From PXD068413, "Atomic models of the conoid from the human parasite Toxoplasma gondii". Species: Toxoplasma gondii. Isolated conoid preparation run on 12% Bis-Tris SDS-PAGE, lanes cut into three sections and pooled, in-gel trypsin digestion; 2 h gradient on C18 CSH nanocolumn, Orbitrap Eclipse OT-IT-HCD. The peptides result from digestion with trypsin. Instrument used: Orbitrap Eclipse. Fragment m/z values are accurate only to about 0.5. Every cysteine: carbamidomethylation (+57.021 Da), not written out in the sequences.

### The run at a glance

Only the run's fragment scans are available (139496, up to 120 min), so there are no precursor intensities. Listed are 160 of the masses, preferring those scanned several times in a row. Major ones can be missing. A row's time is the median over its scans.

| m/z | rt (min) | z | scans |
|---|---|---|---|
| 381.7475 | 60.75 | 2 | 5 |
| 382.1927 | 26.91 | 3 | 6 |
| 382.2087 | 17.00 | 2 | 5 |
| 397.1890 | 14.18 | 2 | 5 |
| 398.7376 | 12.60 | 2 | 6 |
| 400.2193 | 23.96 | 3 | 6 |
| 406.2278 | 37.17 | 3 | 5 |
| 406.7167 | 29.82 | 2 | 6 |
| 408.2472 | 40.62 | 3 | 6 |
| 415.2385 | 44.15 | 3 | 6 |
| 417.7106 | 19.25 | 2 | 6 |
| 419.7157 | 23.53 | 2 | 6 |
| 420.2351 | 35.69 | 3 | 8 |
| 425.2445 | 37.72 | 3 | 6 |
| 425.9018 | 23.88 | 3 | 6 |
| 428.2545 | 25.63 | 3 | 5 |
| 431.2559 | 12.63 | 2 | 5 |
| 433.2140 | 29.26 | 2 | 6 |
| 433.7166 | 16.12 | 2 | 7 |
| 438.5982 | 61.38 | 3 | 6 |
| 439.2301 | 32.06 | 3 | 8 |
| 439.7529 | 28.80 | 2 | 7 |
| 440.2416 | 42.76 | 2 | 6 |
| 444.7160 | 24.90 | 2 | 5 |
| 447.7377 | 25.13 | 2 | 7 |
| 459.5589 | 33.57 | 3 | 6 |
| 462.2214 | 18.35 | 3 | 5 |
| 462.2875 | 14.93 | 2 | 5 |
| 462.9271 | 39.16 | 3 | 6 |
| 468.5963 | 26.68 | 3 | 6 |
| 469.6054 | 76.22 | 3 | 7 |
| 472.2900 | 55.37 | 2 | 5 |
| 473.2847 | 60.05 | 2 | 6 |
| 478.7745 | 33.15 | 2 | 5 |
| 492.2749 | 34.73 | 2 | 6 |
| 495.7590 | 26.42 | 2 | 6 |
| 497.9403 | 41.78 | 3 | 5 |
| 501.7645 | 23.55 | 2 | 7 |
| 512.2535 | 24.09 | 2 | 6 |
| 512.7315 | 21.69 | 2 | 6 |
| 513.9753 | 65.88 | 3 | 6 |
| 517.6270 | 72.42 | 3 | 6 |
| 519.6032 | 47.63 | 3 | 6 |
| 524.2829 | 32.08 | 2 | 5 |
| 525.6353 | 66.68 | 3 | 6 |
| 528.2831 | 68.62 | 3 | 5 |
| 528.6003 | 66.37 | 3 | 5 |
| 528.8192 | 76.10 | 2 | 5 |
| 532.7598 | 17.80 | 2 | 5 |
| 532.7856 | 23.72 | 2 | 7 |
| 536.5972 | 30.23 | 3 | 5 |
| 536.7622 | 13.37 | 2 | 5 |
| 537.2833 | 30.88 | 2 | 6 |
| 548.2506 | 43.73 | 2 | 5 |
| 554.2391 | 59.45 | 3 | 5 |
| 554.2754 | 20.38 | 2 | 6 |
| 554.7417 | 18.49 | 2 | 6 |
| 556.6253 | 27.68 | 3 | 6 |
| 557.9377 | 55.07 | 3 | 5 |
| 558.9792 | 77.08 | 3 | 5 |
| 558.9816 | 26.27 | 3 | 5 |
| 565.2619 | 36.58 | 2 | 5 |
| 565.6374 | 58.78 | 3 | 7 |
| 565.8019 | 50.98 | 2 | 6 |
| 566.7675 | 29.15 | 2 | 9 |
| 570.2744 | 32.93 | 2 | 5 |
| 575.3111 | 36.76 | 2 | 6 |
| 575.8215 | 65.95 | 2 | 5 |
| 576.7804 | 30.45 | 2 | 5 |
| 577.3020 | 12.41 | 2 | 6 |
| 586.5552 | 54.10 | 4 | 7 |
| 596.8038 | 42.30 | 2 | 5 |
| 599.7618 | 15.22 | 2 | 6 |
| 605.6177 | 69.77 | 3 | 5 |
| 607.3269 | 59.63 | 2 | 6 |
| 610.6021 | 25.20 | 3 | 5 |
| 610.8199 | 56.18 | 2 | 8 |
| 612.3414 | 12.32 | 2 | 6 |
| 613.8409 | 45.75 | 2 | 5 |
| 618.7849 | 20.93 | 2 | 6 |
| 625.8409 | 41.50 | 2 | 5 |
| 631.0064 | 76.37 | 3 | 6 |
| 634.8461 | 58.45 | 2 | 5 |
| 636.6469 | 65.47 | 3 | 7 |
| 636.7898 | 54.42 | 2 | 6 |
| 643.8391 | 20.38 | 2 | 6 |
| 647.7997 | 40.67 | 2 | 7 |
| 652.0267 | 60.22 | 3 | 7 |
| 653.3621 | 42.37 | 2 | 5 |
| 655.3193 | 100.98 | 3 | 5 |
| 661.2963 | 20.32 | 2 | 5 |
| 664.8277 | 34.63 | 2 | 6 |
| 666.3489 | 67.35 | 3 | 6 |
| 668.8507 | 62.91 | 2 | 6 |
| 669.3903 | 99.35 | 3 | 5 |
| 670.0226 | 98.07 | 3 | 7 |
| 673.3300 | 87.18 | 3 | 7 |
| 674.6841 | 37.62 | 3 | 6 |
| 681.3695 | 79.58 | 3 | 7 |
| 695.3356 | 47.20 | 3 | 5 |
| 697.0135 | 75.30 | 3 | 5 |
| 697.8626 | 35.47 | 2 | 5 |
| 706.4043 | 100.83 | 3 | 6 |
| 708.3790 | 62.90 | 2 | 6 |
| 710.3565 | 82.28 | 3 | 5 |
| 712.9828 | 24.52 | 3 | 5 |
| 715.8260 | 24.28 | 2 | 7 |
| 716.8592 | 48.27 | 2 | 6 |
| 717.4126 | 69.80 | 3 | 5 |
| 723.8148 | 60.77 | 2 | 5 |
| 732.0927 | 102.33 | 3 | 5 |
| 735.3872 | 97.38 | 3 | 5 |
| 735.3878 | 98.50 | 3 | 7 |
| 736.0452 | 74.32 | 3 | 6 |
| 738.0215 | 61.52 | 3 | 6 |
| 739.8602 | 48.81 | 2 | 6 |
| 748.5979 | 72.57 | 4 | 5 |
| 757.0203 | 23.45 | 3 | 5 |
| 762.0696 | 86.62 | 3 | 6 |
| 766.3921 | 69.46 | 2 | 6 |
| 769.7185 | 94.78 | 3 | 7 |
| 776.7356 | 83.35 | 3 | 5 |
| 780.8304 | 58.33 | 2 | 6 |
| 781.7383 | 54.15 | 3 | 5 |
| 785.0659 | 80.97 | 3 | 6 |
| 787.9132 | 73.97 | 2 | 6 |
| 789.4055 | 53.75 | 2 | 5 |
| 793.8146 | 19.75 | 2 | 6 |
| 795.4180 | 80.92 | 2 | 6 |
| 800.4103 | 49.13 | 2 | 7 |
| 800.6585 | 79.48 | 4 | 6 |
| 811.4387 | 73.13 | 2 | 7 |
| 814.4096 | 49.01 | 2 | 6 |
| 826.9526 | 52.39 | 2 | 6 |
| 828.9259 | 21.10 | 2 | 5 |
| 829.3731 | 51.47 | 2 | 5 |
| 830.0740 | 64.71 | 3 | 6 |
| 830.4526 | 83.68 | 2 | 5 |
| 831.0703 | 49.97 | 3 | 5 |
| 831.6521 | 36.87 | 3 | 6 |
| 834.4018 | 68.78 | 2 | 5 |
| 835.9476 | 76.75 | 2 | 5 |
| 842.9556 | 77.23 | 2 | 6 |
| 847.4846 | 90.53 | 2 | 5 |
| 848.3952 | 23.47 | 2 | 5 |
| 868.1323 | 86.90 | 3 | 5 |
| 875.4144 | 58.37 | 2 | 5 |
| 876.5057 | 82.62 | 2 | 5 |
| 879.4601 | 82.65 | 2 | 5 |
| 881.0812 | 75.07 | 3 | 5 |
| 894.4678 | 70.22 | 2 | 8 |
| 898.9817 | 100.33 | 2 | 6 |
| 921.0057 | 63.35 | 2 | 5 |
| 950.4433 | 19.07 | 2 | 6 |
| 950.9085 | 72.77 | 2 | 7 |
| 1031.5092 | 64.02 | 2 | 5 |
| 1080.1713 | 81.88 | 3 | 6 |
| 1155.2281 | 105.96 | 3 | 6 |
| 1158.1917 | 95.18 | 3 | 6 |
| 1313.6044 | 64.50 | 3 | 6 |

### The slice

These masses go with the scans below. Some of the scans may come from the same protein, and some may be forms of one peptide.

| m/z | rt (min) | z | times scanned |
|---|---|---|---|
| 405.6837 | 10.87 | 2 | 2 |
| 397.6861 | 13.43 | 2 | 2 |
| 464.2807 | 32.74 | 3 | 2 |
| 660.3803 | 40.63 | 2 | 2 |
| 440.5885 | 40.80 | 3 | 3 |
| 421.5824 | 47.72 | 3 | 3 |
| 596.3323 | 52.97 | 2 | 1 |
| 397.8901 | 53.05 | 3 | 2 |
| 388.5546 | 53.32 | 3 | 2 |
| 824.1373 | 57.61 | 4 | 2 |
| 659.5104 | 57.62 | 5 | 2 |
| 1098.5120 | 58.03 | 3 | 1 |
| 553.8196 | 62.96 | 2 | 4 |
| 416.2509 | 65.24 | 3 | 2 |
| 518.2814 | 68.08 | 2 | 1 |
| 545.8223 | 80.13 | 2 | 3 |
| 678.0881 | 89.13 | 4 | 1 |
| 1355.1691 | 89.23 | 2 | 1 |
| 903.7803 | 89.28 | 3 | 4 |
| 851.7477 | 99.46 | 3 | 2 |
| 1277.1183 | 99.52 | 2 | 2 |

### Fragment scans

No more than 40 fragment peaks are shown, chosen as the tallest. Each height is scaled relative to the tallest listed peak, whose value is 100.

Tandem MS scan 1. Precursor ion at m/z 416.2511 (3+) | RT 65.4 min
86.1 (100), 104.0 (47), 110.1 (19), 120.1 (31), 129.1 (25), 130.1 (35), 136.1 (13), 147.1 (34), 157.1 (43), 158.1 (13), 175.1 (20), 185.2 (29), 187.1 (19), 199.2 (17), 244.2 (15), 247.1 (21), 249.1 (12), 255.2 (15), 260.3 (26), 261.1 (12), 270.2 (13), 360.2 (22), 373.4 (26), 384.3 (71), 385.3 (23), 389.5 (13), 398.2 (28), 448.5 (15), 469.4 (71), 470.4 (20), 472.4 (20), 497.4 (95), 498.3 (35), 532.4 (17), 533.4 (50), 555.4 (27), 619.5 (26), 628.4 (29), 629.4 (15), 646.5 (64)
Fragment annotation: immonium L/I 86.1; immonium M 104.0; a1 or y1-H2O 129.1; y1 147.1; y2 260.3; b2 270.2; y3 373.4; b3 384.3; b3 13C 385.3; y4 472.4; b4 497.4; b4 13C 498.3; y5 619.5; b5 628.4; b5 13C 629.4
First choice: RLNLMM(+15.99)VIIK
How sure: very likely, 95%
Could also be: n/a
Source protein: Uncharacterized protein (TGME49_266630, A0A125YLZ6)

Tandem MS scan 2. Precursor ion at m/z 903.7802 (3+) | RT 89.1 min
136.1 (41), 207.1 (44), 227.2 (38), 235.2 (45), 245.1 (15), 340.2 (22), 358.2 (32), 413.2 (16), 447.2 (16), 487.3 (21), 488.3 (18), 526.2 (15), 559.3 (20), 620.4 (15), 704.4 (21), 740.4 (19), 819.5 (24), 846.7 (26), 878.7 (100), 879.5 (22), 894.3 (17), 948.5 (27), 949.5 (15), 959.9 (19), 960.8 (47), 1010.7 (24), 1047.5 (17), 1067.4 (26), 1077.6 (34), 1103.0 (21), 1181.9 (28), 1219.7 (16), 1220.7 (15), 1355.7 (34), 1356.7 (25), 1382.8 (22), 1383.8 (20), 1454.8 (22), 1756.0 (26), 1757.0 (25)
Fragment annotation: immonium Y 136.1; a2 207.1; b2 235.2; b6-H2O 559.3; y14++ 878.7; y15++ 959.9; y16++ 1010.7; y8 1047.5; y17++ 1067.4; y18++ 1103.0; y20++ 1181.9; y10 1219.7; y10 13C 1220.7; y11 1382.8; y11 13C 1383.8; y14 1756.0; y14 13C 1757.0
First choice: AYIGTALTYPYLYTASM(+15.99)YEAFKR
How sure: near certain, 99%
Could also be: n/a
Source protein: Uncharacterized protein (TGME49_266630, A0A125YLZ6)

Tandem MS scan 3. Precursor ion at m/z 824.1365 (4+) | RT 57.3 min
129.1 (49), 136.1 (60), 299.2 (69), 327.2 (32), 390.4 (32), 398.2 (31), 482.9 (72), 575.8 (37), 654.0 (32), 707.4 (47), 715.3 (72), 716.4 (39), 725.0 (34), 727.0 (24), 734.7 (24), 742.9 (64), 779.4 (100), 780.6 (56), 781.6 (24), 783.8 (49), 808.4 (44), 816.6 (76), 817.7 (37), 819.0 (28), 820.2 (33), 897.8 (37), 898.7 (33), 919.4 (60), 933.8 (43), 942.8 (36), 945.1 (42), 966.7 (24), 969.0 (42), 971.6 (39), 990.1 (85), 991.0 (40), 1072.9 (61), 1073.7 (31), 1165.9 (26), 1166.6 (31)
Fragment annotation: immonium Y 136.1; a2 299.2; b2 327.2; y6++ 390.4; b3 398.2; y8++ 482.9; b12++ 707.4; y6 779.4; y6 13C 780.6; b14++ 816.6; b15++ 897.8; b16++ 933.8; y24+++ 942.8; y26+++ 990.1; b18++ 1072.9; b20++ 1165.9
First choice: YYAAAHNLRPQQFAYAYDAN(+0.98)GKPM(+15.99)SWSR
How sure: likely, 75%
Could also be: n/a
Source protein: Uncharacterized protein (TGME49_266630, A0A125YLZ6), if the peptide is right

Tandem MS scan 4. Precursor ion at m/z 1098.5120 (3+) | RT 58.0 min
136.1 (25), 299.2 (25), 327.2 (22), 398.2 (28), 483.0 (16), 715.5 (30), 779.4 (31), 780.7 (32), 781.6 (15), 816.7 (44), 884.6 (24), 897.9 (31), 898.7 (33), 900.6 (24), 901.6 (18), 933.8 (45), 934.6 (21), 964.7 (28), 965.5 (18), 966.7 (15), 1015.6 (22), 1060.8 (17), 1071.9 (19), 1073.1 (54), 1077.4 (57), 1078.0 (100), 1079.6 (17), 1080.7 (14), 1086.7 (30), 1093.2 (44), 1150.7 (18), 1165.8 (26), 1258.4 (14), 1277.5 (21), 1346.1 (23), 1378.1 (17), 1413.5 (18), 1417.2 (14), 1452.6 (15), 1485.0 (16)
Fragment annotation: immonium Y 136.1; a2 299.2; b2 327.2; b3 398.2; y8++ 483.0; y6 779.4; b13++ 780.7; b14++ 816.7; b15++ 897.9; b16++ 933.8; y8 964.7; y8 13C 965.5; b9 or y18-NH3++ 1060.8; y9 1079.6; y9 13C 1080.7; y10 1150.7; b20++ 1165.8; b22++ 1258.4; y23++ 1378.1; y24++ 1413.5
First choice: YYAAAHNLRPQQFAYAYDAN(+0.98)GKPM(+15.99)SWSR
How sure: likely, 80%
Could also be: n/a
Source protein: Uncharacterized protein (TGME49_266630, A0A125YLZ6), if the peptide is right

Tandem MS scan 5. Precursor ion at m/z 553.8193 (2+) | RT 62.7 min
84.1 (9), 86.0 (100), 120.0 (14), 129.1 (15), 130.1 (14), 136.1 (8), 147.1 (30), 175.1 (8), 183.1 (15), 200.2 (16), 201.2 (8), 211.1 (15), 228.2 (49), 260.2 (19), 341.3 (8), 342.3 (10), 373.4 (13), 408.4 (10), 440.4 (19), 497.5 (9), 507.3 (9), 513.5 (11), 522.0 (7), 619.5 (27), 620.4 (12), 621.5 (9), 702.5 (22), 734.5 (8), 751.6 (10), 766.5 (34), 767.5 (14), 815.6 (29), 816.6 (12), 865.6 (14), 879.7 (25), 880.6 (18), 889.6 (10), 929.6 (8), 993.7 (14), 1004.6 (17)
Compared with scan 1, the neutral mass is about 140.11 Da lighter. Recurring here: scan 1's y1, y2, y3 and y5.
Fragment annotation: y1-H2O 129.1; y1 147.1; a2 200.2; b2-NH3 211.1; b2 228.2; y2 260.2; b3 341.3; y3 373.4; y7++ 440.4; y8++ 497.5; y5 619.5; y5 13C 620.4; b6 734.5; y6 766.5; y6 13C 767.5; y7 879.7; y7 13C 880.6; y8 993.7
First choice: LNLM(+15.99)M(+15.99)VIIK
How sure: near certain, 99%
Could also be: n/a
Source protein: Uncharacterized protein (TGME49_266630, A0A125YLZ6)

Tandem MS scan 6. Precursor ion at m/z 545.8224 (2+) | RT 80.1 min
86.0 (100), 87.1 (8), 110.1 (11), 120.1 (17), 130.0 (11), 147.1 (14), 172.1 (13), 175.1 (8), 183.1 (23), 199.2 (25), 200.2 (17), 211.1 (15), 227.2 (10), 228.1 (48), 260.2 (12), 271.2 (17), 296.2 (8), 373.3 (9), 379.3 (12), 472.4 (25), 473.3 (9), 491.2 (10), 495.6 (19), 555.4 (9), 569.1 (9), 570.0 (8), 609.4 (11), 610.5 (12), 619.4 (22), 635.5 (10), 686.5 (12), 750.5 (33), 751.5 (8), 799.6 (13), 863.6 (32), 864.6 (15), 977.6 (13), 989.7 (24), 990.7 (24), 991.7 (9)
Relative to scan 5, the neutral mass is about 15.99 Da lighter. Recurring here: scan 5's b2, y1, y2, y3 and y5. Moved by the same mass: that scan's y6 to 750.5, y7 to 863.6, y8 to 977.6.
Fragment annotation: y1-NH3 130.0; y1 147.1; b2-NH3 211.1; b2 228.1; y2 260.2; y3 373.3; y4 472.4; y4 13C 473.3; y5 619.4; y6 750.5; y6 13C 751.5; y7 863.6; y7 13C 864.6; y8 977.6
First choice: LNLMM(+15.99)VIIK
How sure: very likely, 90%
Could also be: LNLM(+15.99)MVIIK - long shot, 5%
The fragments leave the site open.
Source protein: Uncharacterized protein (TGME49_266630, A0A125YLZ6)

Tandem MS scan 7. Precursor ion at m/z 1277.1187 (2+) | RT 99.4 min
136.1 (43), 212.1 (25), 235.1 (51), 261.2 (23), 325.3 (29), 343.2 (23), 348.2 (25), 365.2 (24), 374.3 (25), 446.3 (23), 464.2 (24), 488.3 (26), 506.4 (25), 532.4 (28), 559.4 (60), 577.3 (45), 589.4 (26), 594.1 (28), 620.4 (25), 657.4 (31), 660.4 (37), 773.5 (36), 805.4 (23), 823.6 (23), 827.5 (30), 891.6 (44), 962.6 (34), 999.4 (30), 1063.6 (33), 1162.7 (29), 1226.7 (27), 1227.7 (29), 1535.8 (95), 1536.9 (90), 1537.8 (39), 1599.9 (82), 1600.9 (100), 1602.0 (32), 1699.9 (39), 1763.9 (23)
Against scan 2, this peptide measures about 156.10 Da lighter. The peaks in common include that scan's b2. Moved by the same mass: scan 2's y8 to 891.6 (y7 here), y10 to 1063.6 (y9 here), y11 to 1226.7 (y10 here), y14 to 1599.9 (y13 here).
Fragment annotation: immonium Y 136.1; b2 235.1; b3 348.2; y3 365.2; b5-H2O 488.3; b5 506.4; b6-H2O 559.4; b6 577.3; y5 657.4; b8-H2O 773.5; y7 891.6; y8 962.6; y9 1063.6; y10 1226.7; y13 1599.9; y13 13C 1600.9
First choice: AYIGTALTYPYLYTASM(+15.99)YEAFK
How sure: near certain, 99%
Could also be: n/a
Source protein: Uncharacterized protein (TGME49_266630, A0A125YLZ6)

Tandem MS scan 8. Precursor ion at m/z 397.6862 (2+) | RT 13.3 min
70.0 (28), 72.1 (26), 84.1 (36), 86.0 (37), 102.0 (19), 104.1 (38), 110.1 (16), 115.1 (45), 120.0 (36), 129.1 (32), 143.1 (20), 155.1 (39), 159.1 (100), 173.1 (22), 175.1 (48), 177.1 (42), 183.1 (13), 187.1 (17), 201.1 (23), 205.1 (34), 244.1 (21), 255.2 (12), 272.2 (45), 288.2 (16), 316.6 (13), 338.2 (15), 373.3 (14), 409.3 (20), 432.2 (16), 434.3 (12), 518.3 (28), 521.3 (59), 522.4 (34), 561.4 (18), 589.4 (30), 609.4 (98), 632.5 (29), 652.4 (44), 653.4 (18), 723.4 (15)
Fragment annotation: immonium M 104.1; a2 115.1; b2 143.1; y1 175.1; y2-H2O 288.2; y3 434.3; y4 521.3; y5 652.4; y5 13C 653.4; y6 723.4
First choice: AAMSQMR
How sure: near certain, 98%
Could also be: n/a
Source protein: Uncharacterized protein (TGME49_266630, A0A125YLZ6)

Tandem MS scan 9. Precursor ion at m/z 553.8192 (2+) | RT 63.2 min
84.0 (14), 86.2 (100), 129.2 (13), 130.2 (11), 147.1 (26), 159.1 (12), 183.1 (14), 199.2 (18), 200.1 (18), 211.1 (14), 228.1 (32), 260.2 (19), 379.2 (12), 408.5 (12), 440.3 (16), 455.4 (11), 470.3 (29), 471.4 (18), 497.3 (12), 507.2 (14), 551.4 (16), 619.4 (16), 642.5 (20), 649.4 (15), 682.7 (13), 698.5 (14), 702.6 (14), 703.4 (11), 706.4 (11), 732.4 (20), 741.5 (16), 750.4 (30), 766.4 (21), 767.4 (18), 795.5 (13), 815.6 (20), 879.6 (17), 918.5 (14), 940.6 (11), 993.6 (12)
Same precursor as scan 5. Shared peaks include scan 5's y1, y2, y5, y6, y7, y7++, y8 and y8++.
Fragment annotation: y1-H2O 129.2; y1 147.1; b2-NH3 211.1; b2 228.1; y2 260.2; y7++ 440.3; b4-H2O 470.3; y8++ 497.3; y5 619.4; y6 766.4; y7 879.6; y8 993.6
First choice: LNLM(+15.99)M(+15.99)VIIK
How sure: near certain, 99%
Could also be: n/a
Source protein: Uncharacterized protein (TGME49_266630, A0A125YLZ6)

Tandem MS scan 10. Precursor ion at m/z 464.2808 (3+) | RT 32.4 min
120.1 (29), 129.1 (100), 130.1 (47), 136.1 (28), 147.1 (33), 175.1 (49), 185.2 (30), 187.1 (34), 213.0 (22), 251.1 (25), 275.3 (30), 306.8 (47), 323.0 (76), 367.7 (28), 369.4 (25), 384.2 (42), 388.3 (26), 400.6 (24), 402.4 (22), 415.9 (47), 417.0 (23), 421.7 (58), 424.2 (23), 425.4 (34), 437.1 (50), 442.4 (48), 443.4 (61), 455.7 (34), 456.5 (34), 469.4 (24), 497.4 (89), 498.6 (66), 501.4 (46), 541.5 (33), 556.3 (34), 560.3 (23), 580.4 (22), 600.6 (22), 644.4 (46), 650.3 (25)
Relative to scan 1, the neutral mass is about 144.09 Da heavier. Shared peaks include scan 1's b3, b4 and y1.
Fragment annotation: a1 or y1-H2O 129.1; y1 147.1; y2 275.3; b5++ 323.0; b3 384.2; y3 388.3; b10+++ 415.9; a4 469.4; b4 497.4; y4 501.4; y5 600.6; b5 644.4
First choice: RLNLM(+15.99)M(+15.99)VIIKK
How sure: near certain, 99%
Could also be: n/a
Source protein: Uncharacterized protein (TGME49_266630, A0A125YLZ6)

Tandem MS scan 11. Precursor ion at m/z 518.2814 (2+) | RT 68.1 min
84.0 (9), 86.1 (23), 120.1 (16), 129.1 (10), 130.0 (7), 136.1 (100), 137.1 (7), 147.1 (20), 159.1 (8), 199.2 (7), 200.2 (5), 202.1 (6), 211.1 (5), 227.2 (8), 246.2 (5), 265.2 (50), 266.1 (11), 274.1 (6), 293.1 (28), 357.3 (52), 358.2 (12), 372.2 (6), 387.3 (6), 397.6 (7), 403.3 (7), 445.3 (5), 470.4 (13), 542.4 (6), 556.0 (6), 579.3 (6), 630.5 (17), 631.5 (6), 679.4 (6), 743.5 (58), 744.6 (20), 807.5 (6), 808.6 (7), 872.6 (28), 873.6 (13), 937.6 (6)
Fragment annotation: immonium L/I 86.1; y1-H2O 129.1; y1 147.1; a2 265.2; b2 293.1; y3 357.3; y3 13C 358.2; y6++ 372.2; y4 470.4; y5 630.5; y5 13C 631.5; b5 679.4; y6 743.5; y6 13C 744.6; y7 872.6; y7 13C 873.6
First choice: YELCLPLK
How sure: near certain, 99%
Could also be: n/a
Source protein: Uncharacterized protein (TGME49_266630, A0A125YLZ6)

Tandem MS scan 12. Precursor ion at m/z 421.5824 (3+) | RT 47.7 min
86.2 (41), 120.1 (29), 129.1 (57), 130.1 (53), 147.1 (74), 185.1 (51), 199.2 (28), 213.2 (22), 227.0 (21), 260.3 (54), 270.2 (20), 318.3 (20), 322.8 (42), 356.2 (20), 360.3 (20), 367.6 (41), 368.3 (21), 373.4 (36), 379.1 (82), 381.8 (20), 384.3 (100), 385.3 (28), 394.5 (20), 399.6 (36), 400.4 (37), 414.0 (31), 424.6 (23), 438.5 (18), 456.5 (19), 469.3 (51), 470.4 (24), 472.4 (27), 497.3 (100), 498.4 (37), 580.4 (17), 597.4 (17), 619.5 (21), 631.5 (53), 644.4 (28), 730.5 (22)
Against scan 1, this peptide measures about 15.99 Da heavier. Recurring here: that scan's b2, b3, y1, y2, y3, y4 and y5. Shifted by that mass: that scan's b5 to 644.4.
Fragment annotation: immonium L/I 86.2; a1 or y1-H2O 129.1; y1 147.1; y2 260.3; b2 270.2; b5++ 322.8; a3 or y3-NH3 356.2; y3 373.4; b3 384.3; b3 13C 385.3; y4 472.4; b4 or y8++ 497.3; y5 619.5; b5 644.4
First choice: RLNLM(+15.99)M(+15.99)VIIK
How sure: near certain, 99%
Could also be: n/a
Source protein: Uncharacterized protein (TGME49_266630, A0A125YLZ6)

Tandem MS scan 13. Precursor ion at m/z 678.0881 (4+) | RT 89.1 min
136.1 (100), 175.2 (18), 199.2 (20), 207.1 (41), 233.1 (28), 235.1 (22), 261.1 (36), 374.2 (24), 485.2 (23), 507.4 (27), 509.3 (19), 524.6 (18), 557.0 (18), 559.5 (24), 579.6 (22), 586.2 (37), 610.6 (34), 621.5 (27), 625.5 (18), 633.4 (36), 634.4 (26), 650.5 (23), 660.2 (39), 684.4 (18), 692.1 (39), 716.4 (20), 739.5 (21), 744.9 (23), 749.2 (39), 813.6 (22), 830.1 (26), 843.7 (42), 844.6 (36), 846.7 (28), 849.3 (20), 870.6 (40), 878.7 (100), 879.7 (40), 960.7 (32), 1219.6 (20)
The same neutral mass as scan 2, at another charge and at about the same time. Shared peaks include that scan's b2, y10 and y14++.
Fragment annotation: immonium Y 136.1; y1 175.2; a2 207.1; b2 235.1; y4++ 261.1; y8++ 524.6; y14+++ 586.2; y10++ 610.6; y5 650.5; y11++ 692.1; y12-H2O++ 739.5; y6 813.6; y13++ 830.1; y14++ 878.7; y10 1219.6
First choice: AYIGTALTYPYLYTASM(+15.99)YEAFKR
How sure: near certain, 99%
Could also be: n/a
Source protein: Uncharacterized protein (TGME49_266630, A0A125YLZ6)

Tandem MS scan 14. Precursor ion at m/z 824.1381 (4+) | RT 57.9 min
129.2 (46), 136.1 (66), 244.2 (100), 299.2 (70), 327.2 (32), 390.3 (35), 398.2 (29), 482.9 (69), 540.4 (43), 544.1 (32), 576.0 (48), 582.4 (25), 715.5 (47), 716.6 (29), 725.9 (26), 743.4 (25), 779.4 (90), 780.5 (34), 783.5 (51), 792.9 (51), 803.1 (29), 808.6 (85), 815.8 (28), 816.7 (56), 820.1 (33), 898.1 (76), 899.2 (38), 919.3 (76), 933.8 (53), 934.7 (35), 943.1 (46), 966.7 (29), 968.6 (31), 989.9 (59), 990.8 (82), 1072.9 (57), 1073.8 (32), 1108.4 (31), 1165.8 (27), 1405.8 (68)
Fragment annotation: immonium Y 136.1; a2 299.2; b2 327.2; y6++ 390.3; b3 398.2; y8++ 482.9; b5 or y9++ 540.4; y10++ 576.0; y6 779.4; y6 13C 780.5; b14++ 816.7; b15++ 898.1; b16++ 933.8; y26+++ 989.9; b18++ 1072.9; b19++ 1108.4; b20++ 1165.8
First choice: YYAAAHNLRPQQFAYAYDAN(+0.98)GKPM(+15.99)SWSR
How sure: toss-up, 60%
Could also be: YYAAAHN(+0.98)LRPQQFAYAYDANGKPM(+15.99)SWSR - long shot, 5%
The fragments leave the site open.
Source protein: Uncharacterized protein (TGME49_266630, A0A125YLZ6), if the peptide is right

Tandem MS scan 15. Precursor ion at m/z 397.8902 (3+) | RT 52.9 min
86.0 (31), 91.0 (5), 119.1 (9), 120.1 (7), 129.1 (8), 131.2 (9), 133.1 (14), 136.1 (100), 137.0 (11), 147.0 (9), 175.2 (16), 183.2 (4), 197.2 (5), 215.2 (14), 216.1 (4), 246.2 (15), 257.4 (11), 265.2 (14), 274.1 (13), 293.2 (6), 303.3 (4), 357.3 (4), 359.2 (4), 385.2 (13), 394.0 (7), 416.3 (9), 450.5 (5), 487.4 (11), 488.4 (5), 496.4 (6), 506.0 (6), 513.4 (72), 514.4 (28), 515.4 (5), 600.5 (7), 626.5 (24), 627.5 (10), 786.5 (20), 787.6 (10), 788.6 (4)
Relative to scan 11, this peptide measures about 156.10 Da heavier. Shared peaks include that scan's b2. Moved by the same mass, divided by the ion's charge: scan 11's y1 to 303.3 (y2 here), y3 to 513.4 (y4 here), y4 to 626.5 (y5 here), y5 to 786.5 (y6 here), y6++ to 450.5 (y7++ here).
Fragment annotation: immonium L/I 86.0; immonium Y 136.1; y1 175.2; y4++ 257.4; a2 265.2; b2 293.2; y2 303.3; y6++ 394.0; y3 416.3; y7++ 450.5; y4-NH3 496.4; y8-H2O++ 506.0; y4 513.4; y4 13C 514.4; y5 626.5; y5 13C 627.5; y6 786.5; y6 13C 787.6
First choice: YELCLPLKR
How sure: near certain, 99%
Could also be: n/a
Source protein: Uncharacterized protein (TGME49_266630, A0A125YLZ6)

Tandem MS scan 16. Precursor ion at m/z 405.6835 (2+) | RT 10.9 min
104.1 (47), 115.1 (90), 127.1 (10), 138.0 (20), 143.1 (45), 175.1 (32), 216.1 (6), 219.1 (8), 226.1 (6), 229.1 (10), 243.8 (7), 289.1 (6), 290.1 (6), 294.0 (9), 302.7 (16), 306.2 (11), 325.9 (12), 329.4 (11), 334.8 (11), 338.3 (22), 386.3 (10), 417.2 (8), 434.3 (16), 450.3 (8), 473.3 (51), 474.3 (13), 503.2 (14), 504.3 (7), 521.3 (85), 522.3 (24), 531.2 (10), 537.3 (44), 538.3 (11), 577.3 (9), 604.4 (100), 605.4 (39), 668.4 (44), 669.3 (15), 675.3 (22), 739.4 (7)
Relative to scan 8, this peptide measures about 15.99 Da heavier. Recurring here: that scan's b2, y1, y3 and y4. Moved by the same mass: scan 8's y5 to 668.4, y6 to 739.4.
Fragment annotation: immonium M 104.1; a2 115.1; b2 143.1; y1 175.1; y2-NH3 289.1; b3 290.1; y2 306.2; y5++ 334.8; y3-NH3 417.2; y3 434.3; y4-H2O 503.2; y4 521.3; y4 13C 522.3; y5 668.4; y5 13C 669.3; y6 739.4
First choice: AAM(+15.99)SQMR
How sure: near certain, 99%
Could also be: n/a
Source protein: Uncharacterized protein (TGME49_266630, A0A125YLZ6)

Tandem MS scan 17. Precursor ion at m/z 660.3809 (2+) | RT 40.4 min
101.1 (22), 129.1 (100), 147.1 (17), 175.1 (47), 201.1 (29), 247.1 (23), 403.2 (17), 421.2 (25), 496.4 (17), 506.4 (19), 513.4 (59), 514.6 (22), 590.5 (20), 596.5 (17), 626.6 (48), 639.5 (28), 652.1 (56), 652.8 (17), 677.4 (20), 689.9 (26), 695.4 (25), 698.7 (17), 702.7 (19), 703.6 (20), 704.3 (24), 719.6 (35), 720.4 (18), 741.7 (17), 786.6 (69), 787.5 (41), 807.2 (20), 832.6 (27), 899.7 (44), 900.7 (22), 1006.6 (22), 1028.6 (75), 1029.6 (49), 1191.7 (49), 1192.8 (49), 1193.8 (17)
Against scan 15, the neutral mass is about 128.10 Da heavier. The peaks in common include scan 15's y1, y4, y5 and y6. Moved by the same mass: scan 15's b2 to 421.2 (b3 here).
Fragment annotation: a1 101.1; y1 175.1; b3-H2O 403.2; b3 421.2; y4-NH3 496.4; a4 506.4; y4 513.4; y4 13C 514.6; y9++ 596.5; y5 626.6; b5-NH3 677.4; y6 786.6; y6 13C 787.5; y7 899.7; y7 13C 900.7; y8 1028.6; y8 13C 1029.6; y9 1191.7
First choice: KYELCLPLKR
How sure: near certain, 99%
Could also be: n/a
Source protein: Uncharacterized protein (TGME49_266630, A0A125YLZ6)

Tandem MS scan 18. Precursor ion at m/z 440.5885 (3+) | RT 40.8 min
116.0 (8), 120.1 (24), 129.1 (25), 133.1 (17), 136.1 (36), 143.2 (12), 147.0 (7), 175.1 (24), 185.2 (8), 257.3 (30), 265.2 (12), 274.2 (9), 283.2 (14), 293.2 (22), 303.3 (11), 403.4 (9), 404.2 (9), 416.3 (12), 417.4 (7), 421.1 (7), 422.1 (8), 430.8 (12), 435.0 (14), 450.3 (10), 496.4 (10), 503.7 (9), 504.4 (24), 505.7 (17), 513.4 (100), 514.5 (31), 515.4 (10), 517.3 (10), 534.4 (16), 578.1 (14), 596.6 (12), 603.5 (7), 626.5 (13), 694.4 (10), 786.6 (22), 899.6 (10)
Same neutral mass as scan 17, in a different charge state and at about the same time. Shared peaks include scan 17's b3, y1, y4, y5, y6, y7 and y9++.
Fragment annotation: immonium Y 136.1; b2++ 147.0; y1 175.1; b2-H2O 274.2; y2 303.3; y3 416.3; b3 421.1; y7++ 450.3; y4-NH3 496.4; y4 513.4; y4 13C 514.5; b4-NH3 517.3; b4 534.4; y9++ 596.6; y5 626.5; b5 694.4; y6 786.6; y7 899.6
First choice: KYELCLPLKR
How sure: near certain, 99%
Could also be: n/a
Source protein: Uncharacterized protein (TGME49_266630, A0A125YLZ6)

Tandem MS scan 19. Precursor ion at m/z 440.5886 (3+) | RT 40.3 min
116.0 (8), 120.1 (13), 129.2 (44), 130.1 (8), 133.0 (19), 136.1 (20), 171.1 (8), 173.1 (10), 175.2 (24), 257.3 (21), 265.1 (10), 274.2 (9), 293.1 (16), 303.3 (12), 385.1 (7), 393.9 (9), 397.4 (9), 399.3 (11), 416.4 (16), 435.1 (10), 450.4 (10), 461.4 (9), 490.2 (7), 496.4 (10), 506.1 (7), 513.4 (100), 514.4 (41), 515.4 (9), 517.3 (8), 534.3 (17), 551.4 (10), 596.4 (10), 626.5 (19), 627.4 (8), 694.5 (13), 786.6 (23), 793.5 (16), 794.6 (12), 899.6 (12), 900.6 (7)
Same precursor as scan 18. The peaks in common include that scan's y2, y3, y4, y5, y6, y7, y7++ and y9++.
Fragment annotation: immonium Y 136.1; y1 175.2; b2-H2O 274.2; y2 303.3; y6++ 393.9; y3-NH3 399.3; y3 416.4; y7++ 450.4; y4-NH3 496.4; y4 513.4; y4 13C 514.4; b4-NH3 517.3; b4 534.3; y9++ 596.4; y5 626.5; y5 13C 627.4; b5 694.5; y6 786.6; y7 899.6; y7 13C 900.6
First choice: KYELCLPLKR
How sure: near certain, 99%
Could also be: n/a
Source protein: Uncharacterized protein (TGME49_266630, A0A125YLZ6)

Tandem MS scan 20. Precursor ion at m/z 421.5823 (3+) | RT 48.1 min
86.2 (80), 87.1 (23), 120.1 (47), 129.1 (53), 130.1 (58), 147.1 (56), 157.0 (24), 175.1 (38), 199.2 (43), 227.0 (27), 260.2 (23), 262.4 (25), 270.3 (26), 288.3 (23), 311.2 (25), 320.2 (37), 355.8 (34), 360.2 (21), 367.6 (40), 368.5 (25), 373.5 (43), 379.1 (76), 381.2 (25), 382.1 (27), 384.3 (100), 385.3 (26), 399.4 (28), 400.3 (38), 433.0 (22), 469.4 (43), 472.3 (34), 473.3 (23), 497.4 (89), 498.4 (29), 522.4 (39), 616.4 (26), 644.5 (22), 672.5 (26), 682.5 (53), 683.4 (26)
The same precursor as scan 12 and at about the same time. Recurring here: that scan's b2, b3, b5, y1, y2, y3 and y4.
Fragment annotation: immonium L/I 86.2; a1 or y1-H2O 129.1; y1 147.1; y2 260.2; b2 270.3; y3 373.5; b3 384.3; b3 13C 385.3; y4 472.3; b4 or y8++ 497.4; b5 644.5
First choice: RLNLM(+15.99)M(+15.99)VIIK
How sure: near certain, 99%
Could also be: n/a
Source protein: Uncharacterized protein (TGME49_266630, A0A125YLZ6)

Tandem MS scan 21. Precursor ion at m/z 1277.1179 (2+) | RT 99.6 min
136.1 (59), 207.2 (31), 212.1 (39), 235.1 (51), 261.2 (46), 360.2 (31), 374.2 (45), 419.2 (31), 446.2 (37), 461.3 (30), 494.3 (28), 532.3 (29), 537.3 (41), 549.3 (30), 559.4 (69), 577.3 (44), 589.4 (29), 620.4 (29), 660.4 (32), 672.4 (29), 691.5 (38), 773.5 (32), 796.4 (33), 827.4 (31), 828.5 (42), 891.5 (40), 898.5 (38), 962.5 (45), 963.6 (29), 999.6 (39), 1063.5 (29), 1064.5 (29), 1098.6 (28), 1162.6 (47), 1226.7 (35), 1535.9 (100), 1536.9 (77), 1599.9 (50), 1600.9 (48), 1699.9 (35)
Same precursor as scan 7 and at about the same time. Shared peaks include scan 7's b2, b6, y7, y8, y9, y10 and y13.
Fragment annotation: immonium Y 136.1; a2 207.2; b2 235.1; y4 494.3; a6 549.3; b6-H2O 559.4; b6 577.3; b7-H2O 672.4; b8-H2O 773.5; y7 891.5; y8 962.5; y8 13C 963.6; y9 1063.5; y10 1226.7; y13 1599.9; y13 13C 1600.9
First choice: AYIGTALTYPYLYTASM(+15.99)YEAFK
How sure: very likely, 90%
Could also be: n/a
Source protein: Uncharacterized protein (TGME49_266630, A0A125YLZ6)

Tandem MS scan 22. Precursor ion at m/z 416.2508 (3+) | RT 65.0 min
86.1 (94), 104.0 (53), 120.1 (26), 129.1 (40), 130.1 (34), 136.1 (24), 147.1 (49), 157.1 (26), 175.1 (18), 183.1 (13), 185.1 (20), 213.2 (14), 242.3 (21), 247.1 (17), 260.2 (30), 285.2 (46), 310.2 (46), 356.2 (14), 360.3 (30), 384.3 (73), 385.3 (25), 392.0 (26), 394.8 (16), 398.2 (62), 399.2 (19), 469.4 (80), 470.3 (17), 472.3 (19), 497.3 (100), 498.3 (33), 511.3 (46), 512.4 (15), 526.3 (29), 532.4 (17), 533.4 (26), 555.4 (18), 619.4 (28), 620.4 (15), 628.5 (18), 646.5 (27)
Same precursor as scan 1 and at about the same time. The peaks in common include that scan's b3, b4, b5, y1, y2, y4 and y5.
Fragment annotation: immonium L/I 86.1; immonium M 104.0; a1 or y1-H2O 129.1; b2++ 136.1; y1 147.1; y2 260.2; y5++ 310.2; a3 356.2; b3 384.3; b3 13C 385.3; y4 472.3; b4 497.3; b4 13C 498.3; y5 619.4; y5 13C 620.4; b5 628.5
First choice: RLNLMM(+15.99)VIIK
How sure: near certain, 98%
Could also be: n/a
Source protein: Uncharacterized protein (TGME49_266630, A0A125YLZ6)

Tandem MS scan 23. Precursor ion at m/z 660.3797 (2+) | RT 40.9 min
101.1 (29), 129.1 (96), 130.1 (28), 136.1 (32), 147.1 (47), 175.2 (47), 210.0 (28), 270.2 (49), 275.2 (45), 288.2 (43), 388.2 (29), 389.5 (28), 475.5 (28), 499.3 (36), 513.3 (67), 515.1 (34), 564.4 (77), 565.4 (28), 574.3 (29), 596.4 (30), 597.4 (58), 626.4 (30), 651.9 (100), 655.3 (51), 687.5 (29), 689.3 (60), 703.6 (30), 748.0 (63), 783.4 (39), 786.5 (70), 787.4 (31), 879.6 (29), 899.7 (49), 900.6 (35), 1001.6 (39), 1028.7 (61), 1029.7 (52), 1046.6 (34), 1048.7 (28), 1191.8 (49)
Same neutral mass as scan 19, in a different charge state. Shared peaks include that scan's y1, y4, y5, y6, y7 and y9++.
Fragment annotation: a1 101.1; immonium Y 136.1; y1 175.2; b2-NH3 275.2; y4 513.3; y8++ 515.1; y9++ 596.4; y5 626.4; y6 786.5; y6 13C 787.4; y7 899.7; y7 13C 900.6; y8 1028.7; y9 1191.8
First choice: KYELCLPLKR
How sure: near certain, 99%
Could also be: n/a
Source protein: Uncharacterized protein (TGME49_266630, A0A125YLZ6)

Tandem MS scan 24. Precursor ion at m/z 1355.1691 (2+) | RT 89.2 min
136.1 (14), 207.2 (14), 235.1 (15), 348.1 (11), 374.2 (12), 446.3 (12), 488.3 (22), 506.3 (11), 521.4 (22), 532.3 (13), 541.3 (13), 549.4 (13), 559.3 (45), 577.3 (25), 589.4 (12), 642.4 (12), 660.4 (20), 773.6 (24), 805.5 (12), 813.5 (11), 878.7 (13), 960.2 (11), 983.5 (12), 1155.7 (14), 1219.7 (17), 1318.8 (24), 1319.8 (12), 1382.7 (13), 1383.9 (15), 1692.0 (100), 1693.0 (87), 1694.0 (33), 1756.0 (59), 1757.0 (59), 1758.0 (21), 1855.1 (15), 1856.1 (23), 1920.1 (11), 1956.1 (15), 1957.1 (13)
Same neutral mass as scan 13, at another charge and at about the same time. Shared peaks include scan 13's b2, y6, y10 and y14++.
Fragment annotation: immonium Y 136.1; a2 207.2; b2 235.1; b3 348.1; b5-H2O 488.3; b5 506.3; y4 521.4; a6 549.4; b6-H2O 559.3; b6 577.3; b8-H2O 773.6; y6 813.5; y14++ 878.7; y15++ 960.2; y10 1219.7; y11 1382.7; y14 1756.0; y14 13C 1757.0
First choice: AYIGTALTYPYLYTASM(+15.99)YEAFKR
How sure: near certain, 98%
Could also be: n/a
Source protein: Uncharacterized protein (TGME49_266630, A0A125YLZ6)

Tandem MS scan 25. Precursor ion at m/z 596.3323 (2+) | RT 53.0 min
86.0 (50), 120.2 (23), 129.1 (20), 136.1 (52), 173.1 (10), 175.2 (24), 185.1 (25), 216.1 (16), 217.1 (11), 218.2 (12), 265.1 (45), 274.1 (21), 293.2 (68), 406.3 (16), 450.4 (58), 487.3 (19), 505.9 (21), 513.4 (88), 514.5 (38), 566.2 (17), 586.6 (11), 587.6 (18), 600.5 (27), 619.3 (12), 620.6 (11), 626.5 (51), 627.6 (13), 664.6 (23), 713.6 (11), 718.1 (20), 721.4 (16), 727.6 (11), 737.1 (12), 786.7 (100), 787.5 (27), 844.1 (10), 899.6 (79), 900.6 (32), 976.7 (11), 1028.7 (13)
The same neutral mass as scan 15, at another charge and at about the same time. Shared peaks include scan 15's b2, y1, y4, y5, y6 and y7++.
Fragment annotation: immonium L/I 86.0; y1 175.2; a2 265.1; b2 293.2; b3 406.3; y7++ 450.4; y8-H2O++ 505.9; y4 513.4; y4 13C 514.5; b4 566.2; p-H2O++ 587.6; y5 626.5; y5 13C 627.6; y6 786.7; y7 899.6; y7 13C 900.6; y8 1028.7
First choice: YELCLPLKR
How sure: near certain, 99%
Could also be: n/a
Source protein: Uncharacterized protein (TGME49_266630, A0A125YLZ6)

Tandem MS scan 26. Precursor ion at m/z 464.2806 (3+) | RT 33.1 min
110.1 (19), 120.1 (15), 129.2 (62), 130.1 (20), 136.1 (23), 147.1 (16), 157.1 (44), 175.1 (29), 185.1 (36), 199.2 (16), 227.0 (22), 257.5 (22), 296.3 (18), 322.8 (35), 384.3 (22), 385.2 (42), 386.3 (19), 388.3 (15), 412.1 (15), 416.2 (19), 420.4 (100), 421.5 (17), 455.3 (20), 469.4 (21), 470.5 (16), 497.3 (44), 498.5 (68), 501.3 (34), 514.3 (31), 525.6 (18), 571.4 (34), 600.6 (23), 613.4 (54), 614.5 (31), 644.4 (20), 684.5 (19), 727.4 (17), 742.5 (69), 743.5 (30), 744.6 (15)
The same precursor as scan 10. Shared peaks include that scan's b3, b4, b5, b5++, y1, y3, y4 and y5.
Fragment annotation: a1 or y1-H2O 129.2; y1 147.1; b5++ 322.8; b3 384.3; y3 388.3; a4 469.4; b4 497.3; y4 501.3; y5 600.6; b5 644.4
First choice: RLNLM(+15.99)M(+15.99)VIIKK
How sure: near certain, 99%
Could also be: n/a
Source protein: Uncharacterized protein (TGME49_266630, A0A125YLZ6)

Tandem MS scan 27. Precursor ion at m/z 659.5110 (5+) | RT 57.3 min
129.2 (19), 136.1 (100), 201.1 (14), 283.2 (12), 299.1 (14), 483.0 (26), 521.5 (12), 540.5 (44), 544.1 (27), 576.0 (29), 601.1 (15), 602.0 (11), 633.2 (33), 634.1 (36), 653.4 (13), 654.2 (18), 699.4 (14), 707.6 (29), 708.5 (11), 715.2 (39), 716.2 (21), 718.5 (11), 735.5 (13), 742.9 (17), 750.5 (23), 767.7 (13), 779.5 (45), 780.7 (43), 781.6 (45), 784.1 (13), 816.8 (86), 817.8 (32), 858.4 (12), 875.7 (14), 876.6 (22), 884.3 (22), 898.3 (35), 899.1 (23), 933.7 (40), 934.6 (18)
Fragment annotation: immonium Y 136.1; a2 299.1; y8++ 483.0; y9++ or b5 540.5; y10++ 576.0; b12++ 707.6; y13++ 750.5; y6 779.5; b14++ 816.8; y15-H2O++ 858.4; b15++ 898.3; b16++ 933.7
First choice: YYAAAHNLRPQQFAYAYDAN(+0.98)GKPM(+15.99)SWSR
How sure: likely, 80%
Could also be: n/a
Source protein: Uncharacterized protein (TGME49_266630, A0A125YLZ6), if the peptide is right

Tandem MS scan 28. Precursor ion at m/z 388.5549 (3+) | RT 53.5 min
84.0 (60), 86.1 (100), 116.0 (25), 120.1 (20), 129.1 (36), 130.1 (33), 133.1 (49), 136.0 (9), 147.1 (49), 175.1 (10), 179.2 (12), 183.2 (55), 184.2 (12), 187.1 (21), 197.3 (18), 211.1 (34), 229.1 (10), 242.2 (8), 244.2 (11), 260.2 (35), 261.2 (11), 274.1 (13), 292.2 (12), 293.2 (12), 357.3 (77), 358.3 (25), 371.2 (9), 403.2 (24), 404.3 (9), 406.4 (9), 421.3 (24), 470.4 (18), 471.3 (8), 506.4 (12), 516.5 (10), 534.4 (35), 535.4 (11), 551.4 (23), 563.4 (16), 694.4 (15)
Compared with scan 11, the neutral mass is about 128.09 Da heavier. The peaks in common include scan 11's y1, y3 and y4. Shifted by that mass: that scan's b2 to 421.3 (b3 here).
Fragment annotation: immonium L/I 86.1; y1-H2O 129.1; immonium Y 136.0; y1 147.1; y3++ 179.2; b3++ 211.1; y2-H2O 242.2; y2 260.2; b2-H2O 274.1; b2 292.2; y3 357.3; y3 13C 358.3; b3-H2O 403.2; b3 421.3; y4 470.4; b4 534.4; b4 13C 535.4; b5 694.4
First choice: KYELCLPLK
How sure: near certain, 99%
Could also be: n/a
Source protein: Uncharacterized protein (TGME49_266630, A0A125YLZ6)

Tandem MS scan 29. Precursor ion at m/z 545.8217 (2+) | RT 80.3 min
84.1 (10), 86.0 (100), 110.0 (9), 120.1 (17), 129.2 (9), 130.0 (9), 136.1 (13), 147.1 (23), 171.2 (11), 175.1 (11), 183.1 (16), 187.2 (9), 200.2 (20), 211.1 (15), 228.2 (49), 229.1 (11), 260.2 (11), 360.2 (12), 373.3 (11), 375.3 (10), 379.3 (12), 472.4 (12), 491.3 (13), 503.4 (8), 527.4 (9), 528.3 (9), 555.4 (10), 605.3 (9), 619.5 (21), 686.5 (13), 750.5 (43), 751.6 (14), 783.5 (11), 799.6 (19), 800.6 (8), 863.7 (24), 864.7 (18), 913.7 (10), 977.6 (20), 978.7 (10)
Same precursor as scan 6 and at about the same time. Recurring here: scan 6's b2, y1, y2, y3, y5, y6, y7 and y8.
Fragment annotation: y1-H2O 129.2; y1 147.1; a2 200.2; b2 228.2; y2 260.2; y3 373.3; y4 or b4 472.4; y5 619.5; y6 750.5; y6 13C 751.6; y7 863.7; y8 977.6; y8 13C 978.7
First choice: LNLMM(+15.99)VIIK
How sure: very likely, 95%
Could also be: LNLM(+15.99)MVIIK - long shot, 5%
The fragments leave the site open.
Source protein: Uncharacterized protein (TGME49_266630, A0A125YLZ6)

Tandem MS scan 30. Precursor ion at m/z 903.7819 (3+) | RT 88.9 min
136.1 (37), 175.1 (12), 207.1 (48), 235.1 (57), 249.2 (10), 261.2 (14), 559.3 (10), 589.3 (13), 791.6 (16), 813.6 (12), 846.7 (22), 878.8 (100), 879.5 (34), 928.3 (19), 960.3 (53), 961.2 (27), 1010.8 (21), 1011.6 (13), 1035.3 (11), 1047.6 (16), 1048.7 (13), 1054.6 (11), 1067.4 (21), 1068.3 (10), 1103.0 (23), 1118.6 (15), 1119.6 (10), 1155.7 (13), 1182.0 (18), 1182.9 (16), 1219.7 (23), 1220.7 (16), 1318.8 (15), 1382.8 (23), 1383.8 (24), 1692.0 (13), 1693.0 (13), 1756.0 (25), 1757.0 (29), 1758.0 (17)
The same neutral mass as scan 24, in a different charge state and at about the same time. The peaks in common include that scan's b2, y6, y10, y11, y14, y14++ and y15++.
Fragment annotation: immonium Y 136.1; y1 175.1; a2 207.1; b2 235.1; b6-H2O 559.3; b8 791.6; y6 813.6; y14++ 878.8; y15++ 960.3; y16++ 1010.8; y8 1047.6; y8 13C 1048.7; y17++ 1067.4; y18++ 1103.0; y9 1118.6; y9 13C 1119.6; y20++ 1182.0; y10 1219.7; y10 13C 1220.7; y11 1382.8; y11 13C 1383.8; y14 1756.0; y14 13C 1757.0
First choice: AYIGTALTYPYLYTASM(+15.99)YEAFKR
How sure: near certain, 99%
Could also be: n/a
Source protein: Uncharacterized protein (TGME49_266630, A0A125YLZ6)

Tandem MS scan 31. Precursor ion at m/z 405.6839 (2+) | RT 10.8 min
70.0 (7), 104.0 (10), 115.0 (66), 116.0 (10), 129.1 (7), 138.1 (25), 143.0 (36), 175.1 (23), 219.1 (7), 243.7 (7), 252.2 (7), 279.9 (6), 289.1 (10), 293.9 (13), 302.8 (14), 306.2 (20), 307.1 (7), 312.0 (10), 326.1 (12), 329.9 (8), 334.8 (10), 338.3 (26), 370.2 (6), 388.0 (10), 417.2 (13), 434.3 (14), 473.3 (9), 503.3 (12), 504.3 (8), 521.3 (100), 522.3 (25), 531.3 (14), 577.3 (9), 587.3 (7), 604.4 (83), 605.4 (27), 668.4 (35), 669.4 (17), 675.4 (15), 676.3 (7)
The same precursor as scan 16 and at about the same time. Shared peaks include scan 16's b2, y1, y2, y3, y4, y5 and y5++.
Fragment annotation: immonium M 104.0; a2 115.0; b2 143.0; y1 175.1; y4-H2O++ 252.2; y2-NH3 289.1; y2 306.2; y5++ 334.8; y6++ 370.2; y3-NH3 417.2; y3 434.3; y4-H2O 503.3; y4 521.3; y4 13C 522.3; y5 668.4; y5 13C 669.4
First choice: AAM(+15.99)SQMR
How sure: near certain, 99%
Could also be: n/a
Source protein: Uncharacterized protein (TGME49_266630, A0A125YLZ6)

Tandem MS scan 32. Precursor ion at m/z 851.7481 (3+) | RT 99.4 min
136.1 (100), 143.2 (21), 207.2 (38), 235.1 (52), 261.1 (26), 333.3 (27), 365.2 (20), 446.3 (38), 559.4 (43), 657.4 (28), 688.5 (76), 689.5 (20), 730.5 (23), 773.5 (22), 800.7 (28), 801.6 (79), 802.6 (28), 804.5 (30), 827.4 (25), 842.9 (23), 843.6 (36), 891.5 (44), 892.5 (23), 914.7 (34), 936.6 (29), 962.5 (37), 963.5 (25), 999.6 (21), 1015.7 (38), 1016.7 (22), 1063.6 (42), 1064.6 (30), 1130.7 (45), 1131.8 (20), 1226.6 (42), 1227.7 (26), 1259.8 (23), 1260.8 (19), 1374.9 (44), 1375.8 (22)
The same neutral mass as scan 7, at another charge and at about the same time. The peaks in common include that scan's b2, y3, y5, y7, y8, y9 and y10.
Fragment annotation: immonium Y 136.1; a2 207.2; b2 235.1; y3 365.2; y7++ 446.3; b6-H2O 559.4; y5 657.4; b8-H2O 773.5; y13++ 800.7; y6 804.5; y7 891.5; y7 13C 892.5; b9-H2O 936.6; y8 962.5; y8 13C 963.5; y17-H2O++ 1015.7; y9 1063.6; y9 13C 1064.6; b20++ 1130.7; y10 1226.6; y10 13C 1227.7
First choice: AYIGTALTYPYLYTASM(+15.99)YEAFK
How sure: very likely, 90%
Could also be: n/a
Source protein: Uncharacterized protein (TGME49_266630, A0A125YLZ6)

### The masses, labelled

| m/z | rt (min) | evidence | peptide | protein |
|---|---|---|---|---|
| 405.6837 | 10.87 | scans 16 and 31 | AAM(+15.99)SQMR | Uncharacterized protein (A0A125YLZ6) |
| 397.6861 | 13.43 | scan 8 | AAMSQMR | Uncharacterized protein (A0A125YLZ6) |
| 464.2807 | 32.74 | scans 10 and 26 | RLNLM(+15.99)M(+15.99)VIIKK | Uncharacterized protein (A0A125YLZ6) |
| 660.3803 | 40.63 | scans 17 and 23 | KYELCLPLKR | Uncharacterized protein (A0A125YLZ6) |
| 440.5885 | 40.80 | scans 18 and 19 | KYELCLPLKR | Uncharacterized protein (A0A125YLZ6) |
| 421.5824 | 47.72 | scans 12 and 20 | RLNLM(+15.99)M(+15.99)VIIK | Uncharacterized protein (A0A125YLZ6) |
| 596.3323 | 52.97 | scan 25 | YELCLPLKR | Uncharacterized protein (A0A125YLZ6) |
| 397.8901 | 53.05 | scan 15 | YELCLPLKR | Uncharacterized protein (A0A125YLZ6) |
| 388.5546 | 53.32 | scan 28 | KYELCLPLK | Uncharacterized protein (A0A125YLZ6) |
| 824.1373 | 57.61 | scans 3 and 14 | YYAAAHNLRPQQFAYAYDAN(+0.98)GKPM(+15.99)SWSR (uncertain) | Uncharacterized protein (A0A125YLZ6), if the peptide is right |
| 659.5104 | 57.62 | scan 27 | YYAAAHNLRPQQFAYAYDAN(+0.98)GKPM(+15.99)SWSR (uncertain) | Uncharacterized protein (A0A125YLZ6), if the peptide is right |
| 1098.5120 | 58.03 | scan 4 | YYAAAHNLRPQQFAYAYDAN(+0.98)GKPM(+15.99)SWSR (uncertain) | Uncharacterized protein (A0A125YLZ6), if the peptide is right |
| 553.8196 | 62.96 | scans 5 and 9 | LNLM(+15.99)M(+15.99)VIIK | Uncharacterized protein (A0A125YLZ6) |
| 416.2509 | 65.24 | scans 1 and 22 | RLNLMM(+15.99)VIIK | Uncharacterized protein (A0A125YLZ6) |
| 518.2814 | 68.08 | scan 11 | YELCLPLK | Uncharacterized protein (A0A125YLZ6) |
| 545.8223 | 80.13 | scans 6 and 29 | LNLMM(+15.99)VIIK (site uncertain) | Uncharacterized protein (A0A125YLZ6) |
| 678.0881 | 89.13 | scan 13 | AYIGTALTYPYLYTASM(+15.99)YEAFKR | Uncharacterized protein (A0A125YLZ6) |
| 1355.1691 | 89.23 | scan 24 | AYIGTALTYPYLYTASM(+15.99)YEAFKR | Uncharacterized protein (A0A125YLZ6) |
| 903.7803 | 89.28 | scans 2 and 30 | AYIGTALTYPYLYTASM(+15.99)YEAFKR | Uncharacterized protein (A0A125YLZ6) |
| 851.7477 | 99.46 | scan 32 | AYIGTALTYPYLYTASM(+15.99)YEAFK | Uncharacterized protein (A0A125YLZ6) |
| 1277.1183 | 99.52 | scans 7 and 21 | AYIGTALTYPYLYTASM(+15.99)YEAFK | Uncharacterized protein (A0A125YLZ6) |

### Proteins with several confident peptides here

- Scans 1, 2, 5, 6, 7, 8, 9, 10, 11, 12, 13, 15, 16, 17, 18, 19, 20, 21, 22, 23, 24, 25, 26, 28, 29, 30, 31 and 32: 10 peptides of Uncharacterized protein (TGME49_266630, A0A125YLZ6). These scans cover residues 291-297, 302-321 and 329-351 of its 582 residues. Scans 3, 4, 14 and 27 may belong here too.